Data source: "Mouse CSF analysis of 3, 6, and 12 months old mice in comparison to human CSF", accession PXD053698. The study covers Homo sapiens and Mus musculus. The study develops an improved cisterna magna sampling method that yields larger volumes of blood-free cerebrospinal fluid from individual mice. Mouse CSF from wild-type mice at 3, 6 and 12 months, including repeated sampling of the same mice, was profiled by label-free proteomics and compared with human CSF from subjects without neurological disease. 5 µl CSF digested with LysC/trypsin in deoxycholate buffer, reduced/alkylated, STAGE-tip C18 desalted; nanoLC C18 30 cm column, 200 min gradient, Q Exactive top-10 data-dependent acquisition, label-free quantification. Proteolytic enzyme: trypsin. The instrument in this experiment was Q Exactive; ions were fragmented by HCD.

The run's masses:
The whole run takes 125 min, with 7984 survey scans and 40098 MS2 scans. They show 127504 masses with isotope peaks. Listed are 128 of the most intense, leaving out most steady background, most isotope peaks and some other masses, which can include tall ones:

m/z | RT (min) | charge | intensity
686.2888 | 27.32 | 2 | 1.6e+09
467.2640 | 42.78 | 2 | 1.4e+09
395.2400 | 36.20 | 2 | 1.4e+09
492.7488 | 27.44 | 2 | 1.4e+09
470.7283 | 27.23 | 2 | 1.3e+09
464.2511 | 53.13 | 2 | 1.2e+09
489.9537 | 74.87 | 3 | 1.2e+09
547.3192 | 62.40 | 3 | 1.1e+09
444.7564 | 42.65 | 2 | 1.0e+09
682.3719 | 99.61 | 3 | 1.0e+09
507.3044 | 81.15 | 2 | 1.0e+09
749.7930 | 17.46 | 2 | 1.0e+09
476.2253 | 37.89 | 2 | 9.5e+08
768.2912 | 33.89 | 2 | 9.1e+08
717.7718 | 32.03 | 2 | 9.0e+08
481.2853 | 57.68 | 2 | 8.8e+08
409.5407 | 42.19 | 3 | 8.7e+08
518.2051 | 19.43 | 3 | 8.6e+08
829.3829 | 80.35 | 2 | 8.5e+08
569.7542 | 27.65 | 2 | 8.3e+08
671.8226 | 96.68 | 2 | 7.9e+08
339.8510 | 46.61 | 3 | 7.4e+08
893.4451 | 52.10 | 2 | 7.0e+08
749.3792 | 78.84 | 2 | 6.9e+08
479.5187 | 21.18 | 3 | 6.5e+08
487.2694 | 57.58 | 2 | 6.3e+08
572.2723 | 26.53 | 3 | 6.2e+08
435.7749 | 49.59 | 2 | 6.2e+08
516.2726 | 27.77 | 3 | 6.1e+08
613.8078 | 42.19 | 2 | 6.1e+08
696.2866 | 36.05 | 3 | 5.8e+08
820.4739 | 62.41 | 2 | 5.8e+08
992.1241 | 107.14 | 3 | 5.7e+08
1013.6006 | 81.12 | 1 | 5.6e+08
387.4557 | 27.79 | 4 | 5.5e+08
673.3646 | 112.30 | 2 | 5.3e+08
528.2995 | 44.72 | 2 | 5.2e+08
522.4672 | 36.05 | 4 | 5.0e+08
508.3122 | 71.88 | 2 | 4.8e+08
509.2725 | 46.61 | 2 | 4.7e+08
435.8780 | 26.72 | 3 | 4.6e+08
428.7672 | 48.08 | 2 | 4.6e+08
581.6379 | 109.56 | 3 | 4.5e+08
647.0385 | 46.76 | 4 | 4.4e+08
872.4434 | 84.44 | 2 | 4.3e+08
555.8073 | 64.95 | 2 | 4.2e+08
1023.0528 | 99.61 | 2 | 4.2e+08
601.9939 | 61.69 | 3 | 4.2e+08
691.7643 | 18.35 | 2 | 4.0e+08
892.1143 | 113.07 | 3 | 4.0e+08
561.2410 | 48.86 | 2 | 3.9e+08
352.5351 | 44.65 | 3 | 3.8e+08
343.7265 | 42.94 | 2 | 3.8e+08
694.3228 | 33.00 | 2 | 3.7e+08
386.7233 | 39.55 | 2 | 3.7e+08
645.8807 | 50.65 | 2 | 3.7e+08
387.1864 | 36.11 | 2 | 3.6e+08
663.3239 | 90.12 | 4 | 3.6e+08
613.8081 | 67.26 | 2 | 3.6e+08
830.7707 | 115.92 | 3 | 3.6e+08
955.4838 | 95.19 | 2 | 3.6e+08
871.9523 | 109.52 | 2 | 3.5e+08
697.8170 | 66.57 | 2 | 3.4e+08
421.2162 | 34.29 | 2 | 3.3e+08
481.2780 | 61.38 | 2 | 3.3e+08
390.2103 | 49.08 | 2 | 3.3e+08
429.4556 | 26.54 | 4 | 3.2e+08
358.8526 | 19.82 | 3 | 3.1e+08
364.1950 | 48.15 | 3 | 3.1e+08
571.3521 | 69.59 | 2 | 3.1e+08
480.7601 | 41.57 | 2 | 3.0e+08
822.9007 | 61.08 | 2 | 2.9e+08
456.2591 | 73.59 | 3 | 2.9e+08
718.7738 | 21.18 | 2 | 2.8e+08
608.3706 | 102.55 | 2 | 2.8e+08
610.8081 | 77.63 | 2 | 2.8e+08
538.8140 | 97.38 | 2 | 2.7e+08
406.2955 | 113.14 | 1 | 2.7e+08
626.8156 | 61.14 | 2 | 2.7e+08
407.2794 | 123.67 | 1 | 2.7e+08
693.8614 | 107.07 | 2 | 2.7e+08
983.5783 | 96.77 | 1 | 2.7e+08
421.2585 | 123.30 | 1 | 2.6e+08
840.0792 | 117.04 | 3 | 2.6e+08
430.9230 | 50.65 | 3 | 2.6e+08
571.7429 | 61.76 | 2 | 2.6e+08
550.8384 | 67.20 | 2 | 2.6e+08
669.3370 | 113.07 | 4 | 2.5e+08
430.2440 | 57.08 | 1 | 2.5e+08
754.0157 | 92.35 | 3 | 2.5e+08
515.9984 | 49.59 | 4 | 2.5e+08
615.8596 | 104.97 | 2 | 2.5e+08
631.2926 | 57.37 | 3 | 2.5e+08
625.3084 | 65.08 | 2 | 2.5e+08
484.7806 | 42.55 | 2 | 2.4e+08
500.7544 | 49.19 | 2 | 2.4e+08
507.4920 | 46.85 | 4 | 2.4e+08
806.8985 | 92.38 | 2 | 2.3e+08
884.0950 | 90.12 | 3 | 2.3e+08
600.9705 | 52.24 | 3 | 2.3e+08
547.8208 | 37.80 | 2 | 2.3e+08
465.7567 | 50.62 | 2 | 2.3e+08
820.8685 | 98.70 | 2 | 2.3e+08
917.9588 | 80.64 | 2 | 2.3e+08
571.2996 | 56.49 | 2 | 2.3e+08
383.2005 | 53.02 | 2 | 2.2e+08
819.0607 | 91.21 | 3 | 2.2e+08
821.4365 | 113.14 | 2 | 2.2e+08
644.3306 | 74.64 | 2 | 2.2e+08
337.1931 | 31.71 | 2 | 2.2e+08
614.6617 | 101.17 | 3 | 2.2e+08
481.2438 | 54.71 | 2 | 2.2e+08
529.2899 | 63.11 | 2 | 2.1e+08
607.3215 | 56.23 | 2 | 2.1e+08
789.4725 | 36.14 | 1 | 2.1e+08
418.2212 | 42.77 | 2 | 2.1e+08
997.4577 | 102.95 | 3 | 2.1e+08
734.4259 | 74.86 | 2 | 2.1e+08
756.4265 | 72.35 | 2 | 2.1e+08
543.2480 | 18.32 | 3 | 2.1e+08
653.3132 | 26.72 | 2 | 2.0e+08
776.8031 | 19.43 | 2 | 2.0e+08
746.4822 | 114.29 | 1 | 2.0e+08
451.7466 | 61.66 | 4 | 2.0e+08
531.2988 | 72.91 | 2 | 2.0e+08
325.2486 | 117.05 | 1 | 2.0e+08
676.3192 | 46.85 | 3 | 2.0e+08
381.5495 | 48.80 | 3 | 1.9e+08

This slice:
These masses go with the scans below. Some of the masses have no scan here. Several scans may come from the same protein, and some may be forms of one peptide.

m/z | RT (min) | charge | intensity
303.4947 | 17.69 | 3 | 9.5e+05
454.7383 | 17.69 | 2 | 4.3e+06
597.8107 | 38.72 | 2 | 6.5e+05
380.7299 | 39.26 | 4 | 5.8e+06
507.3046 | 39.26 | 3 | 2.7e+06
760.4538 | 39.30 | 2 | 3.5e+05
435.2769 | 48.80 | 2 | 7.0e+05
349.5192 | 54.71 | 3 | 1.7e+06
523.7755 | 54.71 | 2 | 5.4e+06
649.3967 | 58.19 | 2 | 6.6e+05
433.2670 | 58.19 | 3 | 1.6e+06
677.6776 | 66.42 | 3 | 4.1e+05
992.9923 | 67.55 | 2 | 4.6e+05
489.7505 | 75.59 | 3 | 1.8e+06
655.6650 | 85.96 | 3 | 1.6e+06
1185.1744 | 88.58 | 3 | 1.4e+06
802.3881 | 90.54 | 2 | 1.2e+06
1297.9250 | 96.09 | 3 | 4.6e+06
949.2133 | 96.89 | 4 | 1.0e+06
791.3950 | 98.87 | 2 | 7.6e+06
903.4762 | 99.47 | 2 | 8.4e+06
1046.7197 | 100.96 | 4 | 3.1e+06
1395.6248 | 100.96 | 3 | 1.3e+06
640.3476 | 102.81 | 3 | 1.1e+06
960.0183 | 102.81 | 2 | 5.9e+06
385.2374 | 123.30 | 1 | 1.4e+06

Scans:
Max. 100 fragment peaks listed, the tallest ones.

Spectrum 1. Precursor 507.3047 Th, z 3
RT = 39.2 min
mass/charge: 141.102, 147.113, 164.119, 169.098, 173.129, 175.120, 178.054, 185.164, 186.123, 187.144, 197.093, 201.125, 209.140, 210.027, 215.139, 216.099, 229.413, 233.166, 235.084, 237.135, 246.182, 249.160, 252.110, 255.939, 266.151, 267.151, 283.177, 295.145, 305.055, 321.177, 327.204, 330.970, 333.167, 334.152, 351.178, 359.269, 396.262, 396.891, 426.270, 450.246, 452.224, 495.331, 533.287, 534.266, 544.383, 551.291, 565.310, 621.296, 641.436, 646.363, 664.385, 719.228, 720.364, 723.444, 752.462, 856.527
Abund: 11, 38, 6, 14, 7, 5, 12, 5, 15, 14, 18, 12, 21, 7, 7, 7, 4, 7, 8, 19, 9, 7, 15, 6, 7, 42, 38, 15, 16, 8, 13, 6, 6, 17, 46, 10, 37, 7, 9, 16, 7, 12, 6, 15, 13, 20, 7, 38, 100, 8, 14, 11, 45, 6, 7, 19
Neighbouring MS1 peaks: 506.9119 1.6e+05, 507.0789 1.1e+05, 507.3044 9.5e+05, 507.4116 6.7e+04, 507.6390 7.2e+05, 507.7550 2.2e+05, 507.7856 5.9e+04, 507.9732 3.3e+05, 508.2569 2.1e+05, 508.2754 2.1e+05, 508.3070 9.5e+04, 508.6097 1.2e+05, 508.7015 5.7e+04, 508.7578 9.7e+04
Peptide call: VNHVTLSQPK(+57.02)IVK
Posterior probability: 0.90
Identified fragments: y1+ (147.11), y2+ (246.18), y3+ (359.27), y4+ (544.38), y5+ (641.44), y7+ (856.53), b3+ (351.18), b4+ (450.25), b5+ (551.29), b6+ (664.39), y6-NH3+ (752.46), b2-NH3+ (197.09), b3-H2O+ (333.17), b3-NH3+ (334.15), b5-H2O+ (533.29), b5-NH3+ (534.27), b6-H2O+ (646.36), a2+ (186.12), VT-CO internal (173.13), TL-CO internal (187.14), VT internal (201.13), HV-CO internal (209.14), TL internal (215.14), SQ internal (216.10), HV internal (237.14), NH internal (252.11), PK(+57.02) internal (283.18), PK(+57.02)I internal (396.26), NHVT internal (452.22), PK(+57.02)IV internal (495.33)

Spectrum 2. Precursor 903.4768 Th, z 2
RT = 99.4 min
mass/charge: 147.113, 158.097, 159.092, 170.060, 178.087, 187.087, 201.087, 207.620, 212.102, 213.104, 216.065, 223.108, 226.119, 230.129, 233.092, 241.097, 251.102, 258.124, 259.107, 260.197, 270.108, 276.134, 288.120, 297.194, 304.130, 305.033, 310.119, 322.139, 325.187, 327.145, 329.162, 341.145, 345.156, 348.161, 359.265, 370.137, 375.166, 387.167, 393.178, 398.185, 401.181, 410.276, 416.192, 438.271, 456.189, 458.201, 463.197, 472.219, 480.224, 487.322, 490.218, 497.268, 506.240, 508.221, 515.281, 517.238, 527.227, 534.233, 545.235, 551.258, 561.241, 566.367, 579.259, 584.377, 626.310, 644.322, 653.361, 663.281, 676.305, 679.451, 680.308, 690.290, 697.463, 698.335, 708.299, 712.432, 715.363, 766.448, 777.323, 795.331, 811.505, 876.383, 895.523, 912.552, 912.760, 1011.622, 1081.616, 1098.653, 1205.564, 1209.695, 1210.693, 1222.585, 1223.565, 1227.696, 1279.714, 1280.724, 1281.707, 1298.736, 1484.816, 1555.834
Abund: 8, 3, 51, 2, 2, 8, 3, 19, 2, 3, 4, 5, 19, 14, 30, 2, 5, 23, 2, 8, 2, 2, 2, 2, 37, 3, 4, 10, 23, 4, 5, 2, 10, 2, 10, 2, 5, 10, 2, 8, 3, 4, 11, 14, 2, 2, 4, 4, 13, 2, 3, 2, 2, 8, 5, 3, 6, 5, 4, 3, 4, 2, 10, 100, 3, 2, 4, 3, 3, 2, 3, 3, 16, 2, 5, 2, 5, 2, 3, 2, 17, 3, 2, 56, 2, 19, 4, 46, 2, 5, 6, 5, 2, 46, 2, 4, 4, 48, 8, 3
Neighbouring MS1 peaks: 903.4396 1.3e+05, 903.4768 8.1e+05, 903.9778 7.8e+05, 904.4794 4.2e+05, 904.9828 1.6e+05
Peptide call: YSAWAESVTNLPQVIK
Posterior probability: 0.99
Identified fragments: y1+ (147.11), y2+ (260.20), y3+ (359.27), y4+ (487.32), y5+ (584.38), y6+ (697.46), y7+ (811.51), y8+ (912.55), y9+ (1011.62), y10+ (1098.65), y11+ (1227.70), y12+ (1298.74), y13+ (1484.82), y14+ (1555.83), b2+ (251.10), b3+ (322.14), b4+ (508.22), b5+ (579.26), b6+ (708.30), b7+ (795.33), b11+ (1222.59), y8-NH3+ (895.52), y10-NH3+ (1081.62), y11-H2O+ (1209.70), y12-H2O+ (1280.72), y12-NH3+ (1281.71), b2-H2O+ (233.09), b3-H2O+ (304.13), b5-H2O+ (561.24), b6-H2O+ (690.29), b7-H2O+ (777.32), b8-H2O+ (876.38), a2+ (223.11), a4+ (480.22), a5+ (551.26), a6+ (680.31), AE internal (201.09), PQ internal (226.12), AW-CO internal (230.13), AW internal (258.12), AES-H2O internal (270.11), AES internal (288.12), NLP internal (325.19), SAW-H2O internal (327.15), AWA internal (329.16), SAW internal (345.16), WAE internal (387.17), SAWA internal (416.19), LPQV internal (438.27), AWAE internal (458.20), imm(W) (159.09), y11-H2O+ isotope (1210.69)

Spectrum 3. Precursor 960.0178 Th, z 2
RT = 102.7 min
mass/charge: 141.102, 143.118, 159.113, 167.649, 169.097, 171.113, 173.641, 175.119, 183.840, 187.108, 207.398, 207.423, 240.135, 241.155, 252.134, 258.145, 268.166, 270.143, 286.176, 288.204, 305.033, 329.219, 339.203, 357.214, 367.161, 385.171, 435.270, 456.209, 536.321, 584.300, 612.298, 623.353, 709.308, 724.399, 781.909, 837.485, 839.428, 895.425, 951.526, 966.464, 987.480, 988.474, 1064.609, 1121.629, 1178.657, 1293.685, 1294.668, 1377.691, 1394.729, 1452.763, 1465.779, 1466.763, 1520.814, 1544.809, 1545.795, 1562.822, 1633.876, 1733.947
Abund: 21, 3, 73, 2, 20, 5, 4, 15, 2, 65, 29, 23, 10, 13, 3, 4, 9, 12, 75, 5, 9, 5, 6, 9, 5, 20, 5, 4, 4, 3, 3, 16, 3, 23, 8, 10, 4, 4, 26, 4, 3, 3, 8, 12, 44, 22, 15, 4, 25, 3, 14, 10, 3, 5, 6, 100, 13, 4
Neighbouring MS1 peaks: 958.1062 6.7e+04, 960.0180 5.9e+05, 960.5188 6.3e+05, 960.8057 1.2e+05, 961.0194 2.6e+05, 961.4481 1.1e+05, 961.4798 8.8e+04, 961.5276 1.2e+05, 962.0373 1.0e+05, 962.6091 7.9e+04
Peptide call: SVVAPATDGGLNLTSTFLR
Posterior probability: 0.99
Identified fragments: y1+ (175.12), y2+ (288.20), y3+ (435.27), y4+ (536.32), y5+ (623.35), y6+ (724.40), y7+ (837.49), y8+ (951.53), y9+ (1064.61), y10+ (1121.63), y11+ (1178.66), y12+ (1293.69), y13+ (1394.73), y14+ (1465.78), y15+ (1562.82), y15++ (781.91), b2+ (187.11), b3+ (286.18), b4+ (357.21), y13-NH3+ (1377.69), y15-H2O+ (1544.81), y15-NH3+ (1545.80), b2-H2O+ (169.10), b3-H2O+ (268.17), b4-H2O+ (339.20), b16-H2O+ (1466.76), a2+ (159.11), a4+ (329.22), VA-CO internal (143.12), VA internal (171.11), APA internal (240.14), PAT-H2O internal (252.13), PAT internal (270.14), PATD internal (385.17)

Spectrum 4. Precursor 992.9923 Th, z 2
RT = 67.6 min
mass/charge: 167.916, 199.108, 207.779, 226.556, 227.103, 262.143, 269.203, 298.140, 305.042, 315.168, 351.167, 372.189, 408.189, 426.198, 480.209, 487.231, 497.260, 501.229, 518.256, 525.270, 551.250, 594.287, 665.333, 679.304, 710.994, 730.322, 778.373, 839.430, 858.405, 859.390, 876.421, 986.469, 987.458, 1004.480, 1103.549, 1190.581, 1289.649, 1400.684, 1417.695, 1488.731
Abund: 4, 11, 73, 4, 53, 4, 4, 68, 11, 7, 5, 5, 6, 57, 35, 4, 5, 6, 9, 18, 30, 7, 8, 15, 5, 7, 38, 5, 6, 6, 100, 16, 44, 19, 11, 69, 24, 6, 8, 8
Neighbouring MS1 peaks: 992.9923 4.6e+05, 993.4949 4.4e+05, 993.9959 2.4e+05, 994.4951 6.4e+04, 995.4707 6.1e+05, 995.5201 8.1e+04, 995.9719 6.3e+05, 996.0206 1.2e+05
Peptide call: QAAPEAQVSVQPNFQQDK
Posterior probability: 0.99
Identified fragments: y2+ (262.14), y4+ (518.26), y7+ (876.42), y8+ (1004.48), y9+ (1103.55), y10+ (1190.58), y11+ (1289.65), y12+ (1417.70), y13+ (1488.73), y3-H2O+ (372.19), y4-NH3+ (501.23), y7-H2O+ (858.41), y7-NH3+ (859.39), y8-H2O+ (986.47), y8-NH3+ (987.46), y12-NH3+ (1400.68), b4-NH3+ (351.17), b5-NH3+ (480.21), b6-NH3+ (551.25), b7-NH3+ (679.30), b8-NH3+ (778.37), PE-CO internal (199.11), PE internal (227.10), APE internal (298.14), QVS internal (315.17), PEAQ internal (426.20), QPNF internal (487.23), PEAQV internal (525.27)

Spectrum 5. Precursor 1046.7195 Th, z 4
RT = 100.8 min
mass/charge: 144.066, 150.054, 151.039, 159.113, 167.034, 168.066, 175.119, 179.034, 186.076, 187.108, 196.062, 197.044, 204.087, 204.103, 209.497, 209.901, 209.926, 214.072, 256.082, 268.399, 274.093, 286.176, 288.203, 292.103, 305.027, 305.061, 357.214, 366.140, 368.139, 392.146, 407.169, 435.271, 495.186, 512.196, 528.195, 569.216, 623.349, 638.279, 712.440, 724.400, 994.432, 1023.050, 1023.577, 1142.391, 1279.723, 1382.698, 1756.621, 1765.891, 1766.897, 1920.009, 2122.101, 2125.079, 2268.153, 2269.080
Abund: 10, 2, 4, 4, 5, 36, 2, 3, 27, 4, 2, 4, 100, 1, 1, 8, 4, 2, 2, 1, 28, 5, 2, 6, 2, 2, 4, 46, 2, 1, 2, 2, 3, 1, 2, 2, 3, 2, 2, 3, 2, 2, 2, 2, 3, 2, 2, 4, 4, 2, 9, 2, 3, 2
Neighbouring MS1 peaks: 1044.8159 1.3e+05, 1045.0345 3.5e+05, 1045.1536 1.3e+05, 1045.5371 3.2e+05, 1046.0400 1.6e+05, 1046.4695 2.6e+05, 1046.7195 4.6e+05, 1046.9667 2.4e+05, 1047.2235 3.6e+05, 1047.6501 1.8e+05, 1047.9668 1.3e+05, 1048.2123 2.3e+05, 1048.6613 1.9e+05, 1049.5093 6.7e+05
Peptide call: SVVAPATDGGLN(+2262.81)LTSTFLR isolated at M+2
Posterior probability: 0.90
Identified fragments: y1+ (175.12), y2+ (288.20), y3+ (435.27), y5+ (623.35), y6+ (724.40), b2+ (187.11), b3+ (286.18), b4+ (357.21), a2+ (159.11), oxonium HexNAc fragment (144.07), oxonium HexNAc-2H2O (168.07), oxonium HexNAc-H2O (186.08), oxonium HexNAc (204.09), oxonium NeuAc-H2O (274.09), oxonium NeuAc (292.10), oxonium HexHexNAc (366.14), oxonium HexHexNAcFuc (512.20), oxonium Hex2HexNAc (528.20), Y1+ (2122.10), Y1+Fuc+ (2268.15)

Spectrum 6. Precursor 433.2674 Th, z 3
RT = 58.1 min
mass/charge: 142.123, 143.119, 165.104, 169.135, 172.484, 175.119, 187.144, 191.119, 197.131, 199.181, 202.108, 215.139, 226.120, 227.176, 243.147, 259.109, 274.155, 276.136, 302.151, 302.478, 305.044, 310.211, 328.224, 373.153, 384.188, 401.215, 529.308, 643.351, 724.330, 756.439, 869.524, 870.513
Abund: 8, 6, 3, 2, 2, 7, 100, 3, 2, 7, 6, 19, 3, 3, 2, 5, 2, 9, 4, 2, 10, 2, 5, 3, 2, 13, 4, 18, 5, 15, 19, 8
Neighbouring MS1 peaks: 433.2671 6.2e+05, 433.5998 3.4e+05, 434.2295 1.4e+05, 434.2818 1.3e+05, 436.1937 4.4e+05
Peptide call: TITILINKPER
Posterior probability: 0.98
Identified fragments: y1+ (175.12), y3+ (401.22), y4+ (529.31), y5+ (643.35), y6+ (756.44), y7+ (869.52), b2+ (215.14), y3-NH3+ (384.19), b2-H2O+ (197.13), a2+ (187.14), IL-CO internal (199.18), IL internal (227.18), NK internal (243.15), ITI-H2O internal (310.21), ITI internal (328.22)

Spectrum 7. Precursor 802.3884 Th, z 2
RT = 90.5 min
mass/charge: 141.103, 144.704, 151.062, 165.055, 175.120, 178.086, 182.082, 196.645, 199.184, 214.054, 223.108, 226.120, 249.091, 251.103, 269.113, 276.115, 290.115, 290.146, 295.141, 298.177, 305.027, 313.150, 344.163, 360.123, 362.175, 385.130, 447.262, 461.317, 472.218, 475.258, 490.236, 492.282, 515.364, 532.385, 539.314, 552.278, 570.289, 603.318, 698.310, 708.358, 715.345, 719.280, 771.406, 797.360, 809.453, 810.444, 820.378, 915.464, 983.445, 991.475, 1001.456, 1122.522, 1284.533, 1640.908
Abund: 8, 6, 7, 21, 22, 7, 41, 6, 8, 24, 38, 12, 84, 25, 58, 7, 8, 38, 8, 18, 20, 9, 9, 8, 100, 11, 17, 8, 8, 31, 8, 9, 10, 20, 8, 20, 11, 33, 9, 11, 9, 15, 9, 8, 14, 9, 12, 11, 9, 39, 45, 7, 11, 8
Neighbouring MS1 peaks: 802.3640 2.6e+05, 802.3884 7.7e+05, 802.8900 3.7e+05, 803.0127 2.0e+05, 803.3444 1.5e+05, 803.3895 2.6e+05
Peptide call: TM(+15.99)LLQPAGSLGSYSY
Posterior probability: 0.99
Identified fragments: y1+ (182.08), y2+ (269.11), y10+ (1001.46), b2+ (249.09), b3+ (362.18), b4+ (475.26), b5+ (603.32), b7+ (771.41), b9+ (915.46), y2-H2O+ (251.10), y10-H2O+ (983.45), b3-CH4SO+ (298.18), b3-H2O+ (344.16), a4+ (447.26), QP internal (226.12), PAGS internal (313.15)

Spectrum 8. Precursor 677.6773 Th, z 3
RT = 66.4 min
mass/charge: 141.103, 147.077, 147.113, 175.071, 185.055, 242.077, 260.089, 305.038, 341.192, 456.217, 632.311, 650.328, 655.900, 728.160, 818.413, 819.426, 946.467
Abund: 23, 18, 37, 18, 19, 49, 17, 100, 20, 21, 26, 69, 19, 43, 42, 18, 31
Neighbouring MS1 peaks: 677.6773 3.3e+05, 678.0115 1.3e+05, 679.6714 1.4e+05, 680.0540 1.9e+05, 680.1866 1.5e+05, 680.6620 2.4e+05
Peptide call: DSGVTVNGELIGAPAPPN(+0.98)GHK
Posterior probability: 0.90
Identified fragments: y1+ (147.11), y3+ (341.19), y4+ (456.22), y6+ (650.33), y8+ (818.41), y10+ (946.47), b3+ (260.09), b2-H2O+ (185.06), b3-H2O+ (242.08), a2+ (175.07)

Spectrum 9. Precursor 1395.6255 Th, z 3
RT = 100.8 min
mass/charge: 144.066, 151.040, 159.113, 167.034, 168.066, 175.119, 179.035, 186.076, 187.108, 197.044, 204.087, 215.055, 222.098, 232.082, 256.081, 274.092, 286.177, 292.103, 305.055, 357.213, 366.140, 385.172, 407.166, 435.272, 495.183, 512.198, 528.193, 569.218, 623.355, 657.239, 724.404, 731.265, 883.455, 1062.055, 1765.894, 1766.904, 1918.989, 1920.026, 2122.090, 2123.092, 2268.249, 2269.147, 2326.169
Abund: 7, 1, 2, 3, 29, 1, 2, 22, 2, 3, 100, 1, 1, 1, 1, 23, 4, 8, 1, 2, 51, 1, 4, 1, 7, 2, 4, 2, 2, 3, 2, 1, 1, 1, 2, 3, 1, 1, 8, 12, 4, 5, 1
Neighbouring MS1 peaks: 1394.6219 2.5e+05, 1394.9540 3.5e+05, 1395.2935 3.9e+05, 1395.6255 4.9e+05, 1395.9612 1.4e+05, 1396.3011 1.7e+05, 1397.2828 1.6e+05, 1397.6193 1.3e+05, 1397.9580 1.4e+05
Peptide call: unassigned

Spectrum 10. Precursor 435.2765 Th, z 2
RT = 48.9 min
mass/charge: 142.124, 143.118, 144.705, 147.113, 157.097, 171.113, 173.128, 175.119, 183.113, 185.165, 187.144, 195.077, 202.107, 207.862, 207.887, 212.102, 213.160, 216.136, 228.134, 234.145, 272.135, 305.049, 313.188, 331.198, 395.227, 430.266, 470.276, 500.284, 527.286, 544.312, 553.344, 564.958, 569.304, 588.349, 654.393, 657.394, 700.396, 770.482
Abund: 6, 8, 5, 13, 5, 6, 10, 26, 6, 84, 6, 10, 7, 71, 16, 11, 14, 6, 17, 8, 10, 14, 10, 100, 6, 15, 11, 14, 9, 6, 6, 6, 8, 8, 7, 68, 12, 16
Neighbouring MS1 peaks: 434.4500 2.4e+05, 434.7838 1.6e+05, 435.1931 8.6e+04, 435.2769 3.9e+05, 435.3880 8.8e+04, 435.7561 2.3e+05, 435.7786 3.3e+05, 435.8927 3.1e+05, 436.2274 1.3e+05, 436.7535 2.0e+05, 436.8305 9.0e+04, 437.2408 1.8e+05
Peptide call: VILNVPSK
Posterior probability: 0.99
Identified fragments: y1+ (147.11), y2+ (234.15), y3+ (331.20), y4+ (430.27), y5+ (544.31), y6+ (657.39), y7+ (770.48), b2+ (213.16), y2-H2O+ (216.14), y3-H2O+ (313.19), y5-NH3+ (527.29), a2+ (185.17), LN internal (228.13)

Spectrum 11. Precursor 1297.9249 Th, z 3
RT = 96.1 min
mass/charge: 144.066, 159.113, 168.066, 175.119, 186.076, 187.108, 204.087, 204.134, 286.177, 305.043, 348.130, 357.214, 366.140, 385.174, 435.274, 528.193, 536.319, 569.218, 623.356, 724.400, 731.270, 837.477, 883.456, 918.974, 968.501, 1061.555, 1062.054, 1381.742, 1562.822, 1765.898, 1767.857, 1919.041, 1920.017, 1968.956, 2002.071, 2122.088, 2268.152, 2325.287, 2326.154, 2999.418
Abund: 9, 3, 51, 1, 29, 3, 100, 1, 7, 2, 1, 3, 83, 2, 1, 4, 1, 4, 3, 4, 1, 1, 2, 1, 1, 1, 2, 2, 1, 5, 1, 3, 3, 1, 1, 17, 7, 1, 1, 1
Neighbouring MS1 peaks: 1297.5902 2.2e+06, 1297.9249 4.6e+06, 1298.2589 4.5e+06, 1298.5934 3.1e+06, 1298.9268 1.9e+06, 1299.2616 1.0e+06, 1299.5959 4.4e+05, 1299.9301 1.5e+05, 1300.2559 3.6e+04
Peptide call: SVVAPATDGGLN(+1971.72)LTSTFLR isolated at M+1
Posterior probability: 0.90
Identified fragments: y1+ (175.12), y3+ (435.27), y4+ (536.32), y5+ (623.36), y6+ (724.40), y7+ (837.48), y15+ (1562.82), b2+ (187.11), b3+ (286.18), b4+ (357.21), b11+ (968.50), a2+ (159.11), oxonium HexNAc fragment (144.07), oxonium HexNAc-2H2O (168.07), oxonium HexNAc-H2O (186.08), oxonium HexNAc (204.09), oxonium HexHexNAc (366.14), oxonium Hex2HexNAc (528.19), Y1++ (1061.56), Y0+ (1919.04), Y1+ (2122.09), Y1+Fuc+ (2268.15), PATD internal (385.17), Y1++ isotope (1062.05)

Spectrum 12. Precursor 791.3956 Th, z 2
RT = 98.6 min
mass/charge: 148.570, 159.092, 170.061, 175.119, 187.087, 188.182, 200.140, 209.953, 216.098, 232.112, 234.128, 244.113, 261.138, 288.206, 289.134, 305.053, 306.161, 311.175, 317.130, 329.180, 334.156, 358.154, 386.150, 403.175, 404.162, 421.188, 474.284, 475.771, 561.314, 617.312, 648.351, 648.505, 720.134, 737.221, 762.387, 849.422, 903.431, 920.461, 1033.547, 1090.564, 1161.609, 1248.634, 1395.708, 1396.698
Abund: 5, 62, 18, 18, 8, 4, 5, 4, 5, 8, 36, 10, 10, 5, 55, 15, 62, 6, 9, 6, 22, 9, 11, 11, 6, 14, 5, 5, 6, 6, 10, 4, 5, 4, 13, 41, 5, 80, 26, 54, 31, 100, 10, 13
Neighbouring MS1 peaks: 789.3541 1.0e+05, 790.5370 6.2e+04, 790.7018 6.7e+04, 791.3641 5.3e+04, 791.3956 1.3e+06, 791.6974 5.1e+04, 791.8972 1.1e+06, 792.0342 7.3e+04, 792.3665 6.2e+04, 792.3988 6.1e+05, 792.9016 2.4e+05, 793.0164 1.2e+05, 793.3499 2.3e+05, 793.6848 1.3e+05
Peptide call: WFSAGLASNSSWLR
Posterior probability: 0.99
Identified fragments: y1+ (175.12), y2+ (288.21), y3+ (474.28), y4+ (561.31), y5+ (648.35), y6+ (762.39), y7+ (849.42), y8+ (920.46), y9+ (1033.55), y10+ (1090.56), y11+ (1161.61), y12+ (1248.63), y13+ (1395.71), b2+ (334.16), b3+ (421.19), y8-NH3+ (903.43), b3-H2O+ (403.18), a2+ (306.16), SAG internal (216.10), SAGL internal (329.18), imm(W) (159.09)

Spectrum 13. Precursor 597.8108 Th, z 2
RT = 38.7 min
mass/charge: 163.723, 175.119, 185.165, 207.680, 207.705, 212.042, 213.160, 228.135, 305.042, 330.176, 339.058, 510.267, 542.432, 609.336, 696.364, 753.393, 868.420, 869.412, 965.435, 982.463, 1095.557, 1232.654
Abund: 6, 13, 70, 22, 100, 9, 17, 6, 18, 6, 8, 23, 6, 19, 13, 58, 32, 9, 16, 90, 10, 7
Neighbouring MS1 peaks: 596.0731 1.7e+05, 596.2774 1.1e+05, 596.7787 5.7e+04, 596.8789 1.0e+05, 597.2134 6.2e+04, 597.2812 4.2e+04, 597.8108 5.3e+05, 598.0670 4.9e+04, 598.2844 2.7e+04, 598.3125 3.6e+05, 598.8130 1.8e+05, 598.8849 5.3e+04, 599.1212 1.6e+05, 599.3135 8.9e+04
Peptide call: VLNDGSVYTAR
Posterior probability: 0.99
Identified fragments: y1+ (175.12), y4+ (510.27), y5+ (609.34), y6+ (696.36), y7+ (753.39), y8+ (868.42), y9+ (982.46), y10+ (1095.56), b2+ (213.16), y3-NH3+ (330.18), y9-NH3+ (965.44), a2+ (185.17), LN internal (228.14)

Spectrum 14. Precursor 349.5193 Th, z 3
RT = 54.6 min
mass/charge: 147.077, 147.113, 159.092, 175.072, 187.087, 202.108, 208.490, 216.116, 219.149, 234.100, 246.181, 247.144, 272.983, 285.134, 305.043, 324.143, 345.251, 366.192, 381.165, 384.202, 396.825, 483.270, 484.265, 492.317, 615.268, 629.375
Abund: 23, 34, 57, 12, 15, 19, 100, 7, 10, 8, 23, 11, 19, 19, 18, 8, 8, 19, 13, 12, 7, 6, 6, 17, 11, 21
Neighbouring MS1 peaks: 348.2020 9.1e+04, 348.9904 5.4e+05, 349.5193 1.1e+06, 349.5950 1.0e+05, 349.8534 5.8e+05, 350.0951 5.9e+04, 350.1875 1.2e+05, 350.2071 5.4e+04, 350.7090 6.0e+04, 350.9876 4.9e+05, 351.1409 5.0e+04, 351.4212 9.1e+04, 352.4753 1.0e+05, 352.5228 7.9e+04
Peptide call: SSGWHFVVK
Posterior probability: 0.99
Identified fragments: y1+ (147.11), y2+ (246.18), y3+ (345.25), y4+ (492.32), y5+ (629.38), b2+ (175.07), a2+ (147.08), GWH internal (381.17), HFV internal (384.20), HFVV internal (483.27), imm(W) (159.09)

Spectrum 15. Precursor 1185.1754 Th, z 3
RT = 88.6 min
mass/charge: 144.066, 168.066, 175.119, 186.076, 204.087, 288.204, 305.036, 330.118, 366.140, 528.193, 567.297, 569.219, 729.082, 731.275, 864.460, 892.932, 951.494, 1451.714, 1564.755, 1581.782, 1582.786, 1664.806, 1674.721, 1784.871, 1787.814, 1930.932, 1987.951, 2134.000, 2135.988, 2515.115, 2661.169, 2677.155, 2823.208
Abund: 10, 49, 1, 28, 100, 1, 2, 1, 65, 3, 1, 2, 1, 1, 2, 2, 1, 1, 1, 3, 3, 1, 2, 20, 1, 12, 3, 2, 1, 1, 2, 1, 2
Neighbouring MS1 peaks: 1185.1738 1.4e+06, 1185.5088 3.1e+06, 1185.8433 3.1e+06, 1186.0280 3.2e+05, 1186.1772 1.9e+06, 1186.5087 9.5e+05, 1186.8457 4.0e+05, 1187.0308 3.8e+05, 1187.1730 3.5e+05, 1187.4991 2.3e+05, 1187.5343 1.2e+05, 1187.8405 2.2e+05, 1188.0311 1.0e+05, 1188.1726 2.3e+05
Peptide call: no peptide assigned

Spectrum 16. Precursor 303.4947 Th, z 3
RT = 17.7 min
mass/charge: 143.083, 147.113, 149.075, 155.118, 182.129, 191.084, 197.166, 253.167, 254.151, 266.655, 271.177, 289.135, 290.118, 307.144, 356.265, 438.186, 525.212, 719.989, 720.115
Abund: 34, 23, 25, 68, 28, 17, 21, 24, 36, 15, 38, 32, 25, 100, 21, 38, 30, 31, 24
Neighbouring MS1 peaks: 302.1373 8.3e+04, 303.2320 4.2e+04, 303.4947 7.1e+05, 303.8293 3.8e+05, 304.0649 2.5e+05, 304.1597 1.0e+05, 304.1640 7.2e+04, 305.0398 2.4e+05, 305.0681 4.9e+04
Peptide call: KAALSMC(+57.02)K
Posterior probability: 0.99
Identified fragments: y1+ (147.11), y2+ (307.14), y3+ (438.19), y4+ (525.21), b3+ (271.18), y2-H2O+ (289.14), y2-NH3+ (290.12), b2-H2O+ (182.13), b3-H2O+ (253.17), b3-NH3+ (254.15), AA internal (143.08)

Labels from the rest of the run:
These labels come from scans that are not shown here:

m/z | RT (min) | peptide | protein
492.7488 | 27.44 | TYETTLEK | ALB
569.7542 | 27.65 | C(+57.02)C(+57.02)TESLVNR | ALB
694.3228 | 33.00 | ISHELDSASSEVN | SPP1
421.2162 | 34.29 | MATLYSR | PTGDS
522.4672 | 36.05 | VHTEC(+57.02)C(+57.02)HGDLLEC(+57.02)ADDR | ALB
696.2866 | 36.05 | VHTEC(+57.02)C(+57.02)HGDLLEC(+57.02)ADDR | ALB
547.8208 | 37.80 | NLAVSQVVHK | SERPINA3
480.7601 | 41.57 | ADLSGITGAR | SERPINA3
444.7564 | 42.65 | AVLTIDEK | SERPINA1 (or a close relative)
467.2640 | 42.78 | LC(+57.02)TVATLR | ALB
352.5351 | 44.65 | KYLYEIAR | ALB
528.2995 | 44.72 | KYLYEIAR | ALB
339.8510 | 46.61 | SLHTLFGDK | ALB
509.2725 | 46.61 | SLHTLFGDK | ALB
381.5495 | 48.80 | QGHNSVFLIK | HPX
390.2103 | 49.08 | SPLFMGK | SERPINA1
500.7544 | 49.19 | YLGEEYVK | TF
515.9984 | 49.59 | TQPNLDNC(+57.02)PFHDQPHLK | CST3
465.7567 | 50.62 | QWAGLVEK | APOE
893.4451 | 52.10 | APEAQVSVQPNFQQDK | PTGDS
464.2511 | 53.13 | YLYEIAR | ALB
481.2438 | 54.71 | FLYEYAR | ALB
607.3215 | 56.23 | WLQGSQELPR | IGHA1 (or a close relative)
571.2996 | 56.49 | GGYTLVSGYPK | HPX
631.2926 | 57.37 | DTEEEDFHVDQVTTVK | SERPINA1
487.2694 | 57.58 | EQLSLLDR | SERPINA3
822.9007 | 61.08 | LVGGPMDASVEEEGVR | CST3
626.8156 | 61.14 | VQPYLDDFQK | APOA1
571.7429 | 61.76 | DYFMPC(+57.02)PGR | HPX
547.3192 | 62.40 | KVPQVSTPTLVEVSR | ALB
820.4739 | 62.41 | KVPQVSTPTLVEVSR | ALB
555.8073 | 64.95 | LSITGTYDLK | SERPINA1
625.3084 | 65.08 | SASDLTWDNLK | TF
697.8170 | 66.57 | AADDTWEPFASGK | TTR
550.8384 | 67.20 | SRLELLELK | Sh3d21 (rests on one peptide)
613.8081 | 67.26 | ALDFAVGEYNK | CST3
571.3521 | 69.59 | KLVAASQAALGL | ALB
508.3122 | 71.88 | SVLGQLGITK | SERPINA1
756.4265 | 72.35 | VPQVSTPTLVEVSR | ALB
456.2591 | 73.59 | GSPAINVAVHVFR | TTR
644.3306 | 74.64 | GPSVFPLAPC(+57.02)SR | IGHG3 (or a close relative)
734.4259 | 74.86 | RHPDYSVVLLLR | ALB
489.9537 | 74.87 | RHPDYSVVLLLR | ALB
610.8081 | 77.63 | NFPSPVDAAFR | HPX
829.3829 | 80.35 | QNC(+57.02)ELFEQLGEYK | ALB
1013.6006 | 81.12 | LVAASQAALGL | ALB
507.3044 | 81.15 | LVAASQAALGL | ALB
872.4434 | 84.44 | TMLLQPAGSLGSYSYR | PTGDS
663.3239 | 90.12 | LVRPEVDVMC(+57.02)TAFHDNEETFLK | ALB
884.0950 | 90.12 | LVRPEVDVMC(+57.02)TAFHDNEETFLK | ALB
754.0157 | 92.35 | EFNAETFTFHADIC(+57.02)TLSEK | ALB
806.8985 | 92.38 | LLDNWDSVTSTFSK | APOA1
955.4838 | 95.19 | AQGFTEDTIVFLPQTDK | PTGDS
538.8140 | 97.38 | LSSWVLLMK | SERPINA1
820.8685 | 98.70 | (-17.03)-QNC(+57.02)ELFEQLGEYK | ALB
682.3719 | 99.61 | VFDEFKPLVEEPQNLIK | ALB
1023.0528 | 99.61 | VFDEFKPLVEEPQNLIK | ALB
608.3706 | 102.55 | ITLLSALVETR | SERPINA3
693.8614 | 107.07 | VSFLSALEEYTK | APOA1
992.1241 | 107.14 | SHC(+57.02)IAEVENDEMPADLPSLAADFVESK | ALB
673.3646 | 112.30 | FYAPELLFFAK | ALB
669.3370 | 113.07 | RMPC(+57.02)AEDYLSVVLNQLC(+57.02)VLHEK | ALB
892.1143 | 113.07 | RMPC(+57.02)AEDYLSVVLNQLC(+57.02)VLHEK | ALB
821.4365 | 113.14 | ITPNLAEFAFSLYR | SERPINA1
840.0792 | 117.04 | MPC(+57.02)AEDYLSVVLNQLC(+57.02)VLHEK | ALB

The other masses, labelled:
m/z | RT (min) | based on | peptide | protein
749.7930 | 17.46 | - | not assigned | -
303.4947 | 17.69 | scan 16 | KAALSMC(+57.02)K | PTGDS
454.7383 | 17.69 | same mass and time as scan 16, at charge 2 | KAALSMC(+57.02)K | PTGDS
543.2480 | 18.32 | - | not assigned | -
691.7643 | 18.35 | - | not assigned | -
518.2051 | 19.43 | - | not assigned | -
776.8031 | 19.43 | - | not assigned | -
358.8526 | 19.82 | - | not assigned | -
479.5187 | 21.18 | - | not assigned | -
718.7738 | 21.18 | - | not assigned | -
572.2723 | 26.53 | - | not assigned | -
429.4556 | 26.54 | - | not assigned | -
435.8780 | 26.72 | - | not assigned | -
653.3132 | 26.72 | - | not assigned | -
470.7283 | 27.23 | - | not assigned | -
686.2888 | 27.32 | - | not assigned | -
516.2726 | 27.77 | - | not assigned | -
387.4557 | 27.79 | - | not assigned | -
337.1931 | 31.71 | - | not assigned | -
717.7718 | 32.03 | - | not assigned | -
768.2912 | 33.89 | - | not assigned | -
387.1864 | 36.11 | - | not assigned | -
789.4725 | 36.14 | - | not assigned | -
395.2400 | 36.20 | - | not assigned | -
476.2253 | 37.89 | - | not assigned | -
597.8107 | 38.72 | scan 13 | VLNDGSVYTAR | DSC3, a contaminant
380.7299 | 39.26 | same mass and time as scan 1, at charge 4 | VNHVTLSQPK(+57.02)IVK | B2M
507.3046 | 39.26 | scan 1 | VNHVTLSQPK(+57.02)IVK | B2M
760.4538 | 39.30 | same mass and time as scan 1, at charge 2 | VNHVTLSQPK(+57.02)IVK | B2M
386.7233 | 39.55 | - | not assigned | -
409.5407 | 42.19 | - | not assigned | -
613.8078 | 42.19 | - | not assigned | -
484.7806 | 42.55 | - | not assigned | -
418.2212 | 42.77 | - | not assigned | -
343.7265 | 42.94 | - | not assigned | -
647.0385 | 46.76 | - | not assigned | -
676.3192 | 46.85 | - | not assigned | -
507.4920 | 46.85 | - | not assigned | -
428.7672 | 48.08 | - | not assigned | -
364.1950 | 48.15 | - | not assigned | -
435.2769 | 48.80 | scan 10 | VILNVPSK | DSC3, a contaminant
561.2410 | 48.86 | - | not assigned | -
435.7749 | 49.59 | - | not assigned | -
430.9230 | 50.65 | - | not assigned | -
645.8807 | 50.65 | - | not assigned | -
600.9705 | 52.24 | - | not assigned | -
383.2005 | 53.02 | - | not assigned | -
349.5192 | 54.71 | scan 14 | SSGWHFVVK | C7
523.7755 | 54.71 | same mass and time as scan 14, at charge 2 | SSGWHFVVK | C7
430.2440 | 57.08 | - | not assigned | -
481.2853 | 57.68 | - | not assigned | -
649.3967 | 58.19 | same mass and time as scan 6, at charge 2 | TITILINKPER | ITIH5
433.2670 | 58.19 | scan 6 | TITILINKPER | ITIH5
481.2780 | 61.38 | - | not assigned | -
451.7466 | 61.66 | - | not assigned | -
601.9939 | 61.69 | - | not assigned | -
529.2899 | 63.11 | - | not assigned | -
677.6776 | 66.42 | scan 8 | DSGVTVNGELIGAPAPPN(+0.98)GHK | ITIH5
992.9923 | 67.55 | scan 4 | QAAPEAQVSVQPNFQQDK | PTGDS
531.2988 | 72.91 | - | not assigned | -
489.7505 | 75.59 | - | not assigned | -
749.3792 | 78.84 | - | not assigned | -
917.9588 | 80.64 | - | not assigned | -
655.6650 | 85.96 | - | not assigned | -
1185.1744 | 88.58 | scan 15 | not assigned | -
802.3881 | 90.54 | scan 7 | TM(+15.99)LLQPAGSLGSYSY | PTGDS
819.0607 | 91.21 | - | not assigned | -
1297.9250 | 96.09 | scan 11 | SVVAPATDGGLN(+1971.72)LTSTFLR isolated at M+1 | PTGDS
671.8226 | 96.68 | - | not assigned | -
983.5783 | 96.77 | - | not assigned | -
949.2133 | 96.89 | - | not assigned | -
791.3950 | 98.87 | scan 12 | WFSAGLASNSSWLR | PTGDS
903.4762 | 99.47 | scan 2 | YSAWAESVTNLPQVIK | C7
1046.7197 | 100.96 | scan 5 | SVVAPATDGGLN(+2262.81)LTSTFLR isolated at M+2 | PTGDS
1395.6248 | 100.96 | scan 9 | not assigned | -
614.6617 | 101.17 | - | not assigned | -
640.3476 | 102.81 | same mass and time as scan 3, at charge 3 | SVVAPATDGGLNLTSTFLR | PTGDS
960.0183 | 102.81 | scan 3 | SVVAPATDGGLNLTSTFLR | PTGDS
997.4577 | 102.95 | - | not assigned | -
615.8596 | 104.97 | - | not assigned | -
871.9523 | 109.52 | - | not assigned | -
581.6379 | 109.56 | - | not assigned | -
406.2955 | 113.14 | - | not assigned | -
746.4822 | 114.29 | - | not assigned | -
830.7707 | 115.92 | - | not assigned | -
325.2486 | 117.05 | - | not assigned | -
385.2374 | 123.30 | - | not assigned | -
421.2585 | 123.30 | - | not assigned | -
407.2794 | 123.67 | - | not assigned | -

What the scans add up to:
- Scans 2 and 14: 2 peptides of Complement component C7 (C7, P10643). These scans cover residues 339-347 and 403-418 of its 843 residues.
- Scans 3, 4, 5, 7, 11, 12 and 16: 5 peptides of Prostaglandin-H2 D-isomerase (PTGDS, P41222). These scans cover residues 21-38, 43-56, 59-85 and 93-107 of its 190 residues.
- Scans 6 and 8: 2 peptides of Inter-alpha-trypsin inhibitor heavy chain H5 (ITIH5, Q86UX2). These scans cover residues 715-735 and 743-753 of its 942 residues.
- Scans 10 and 13: 2 peptides of Desmocollin-3 (DSC3, Q14574), a common contaminant. These scans cover residues 35-42 and 73-83 of its 896 residues.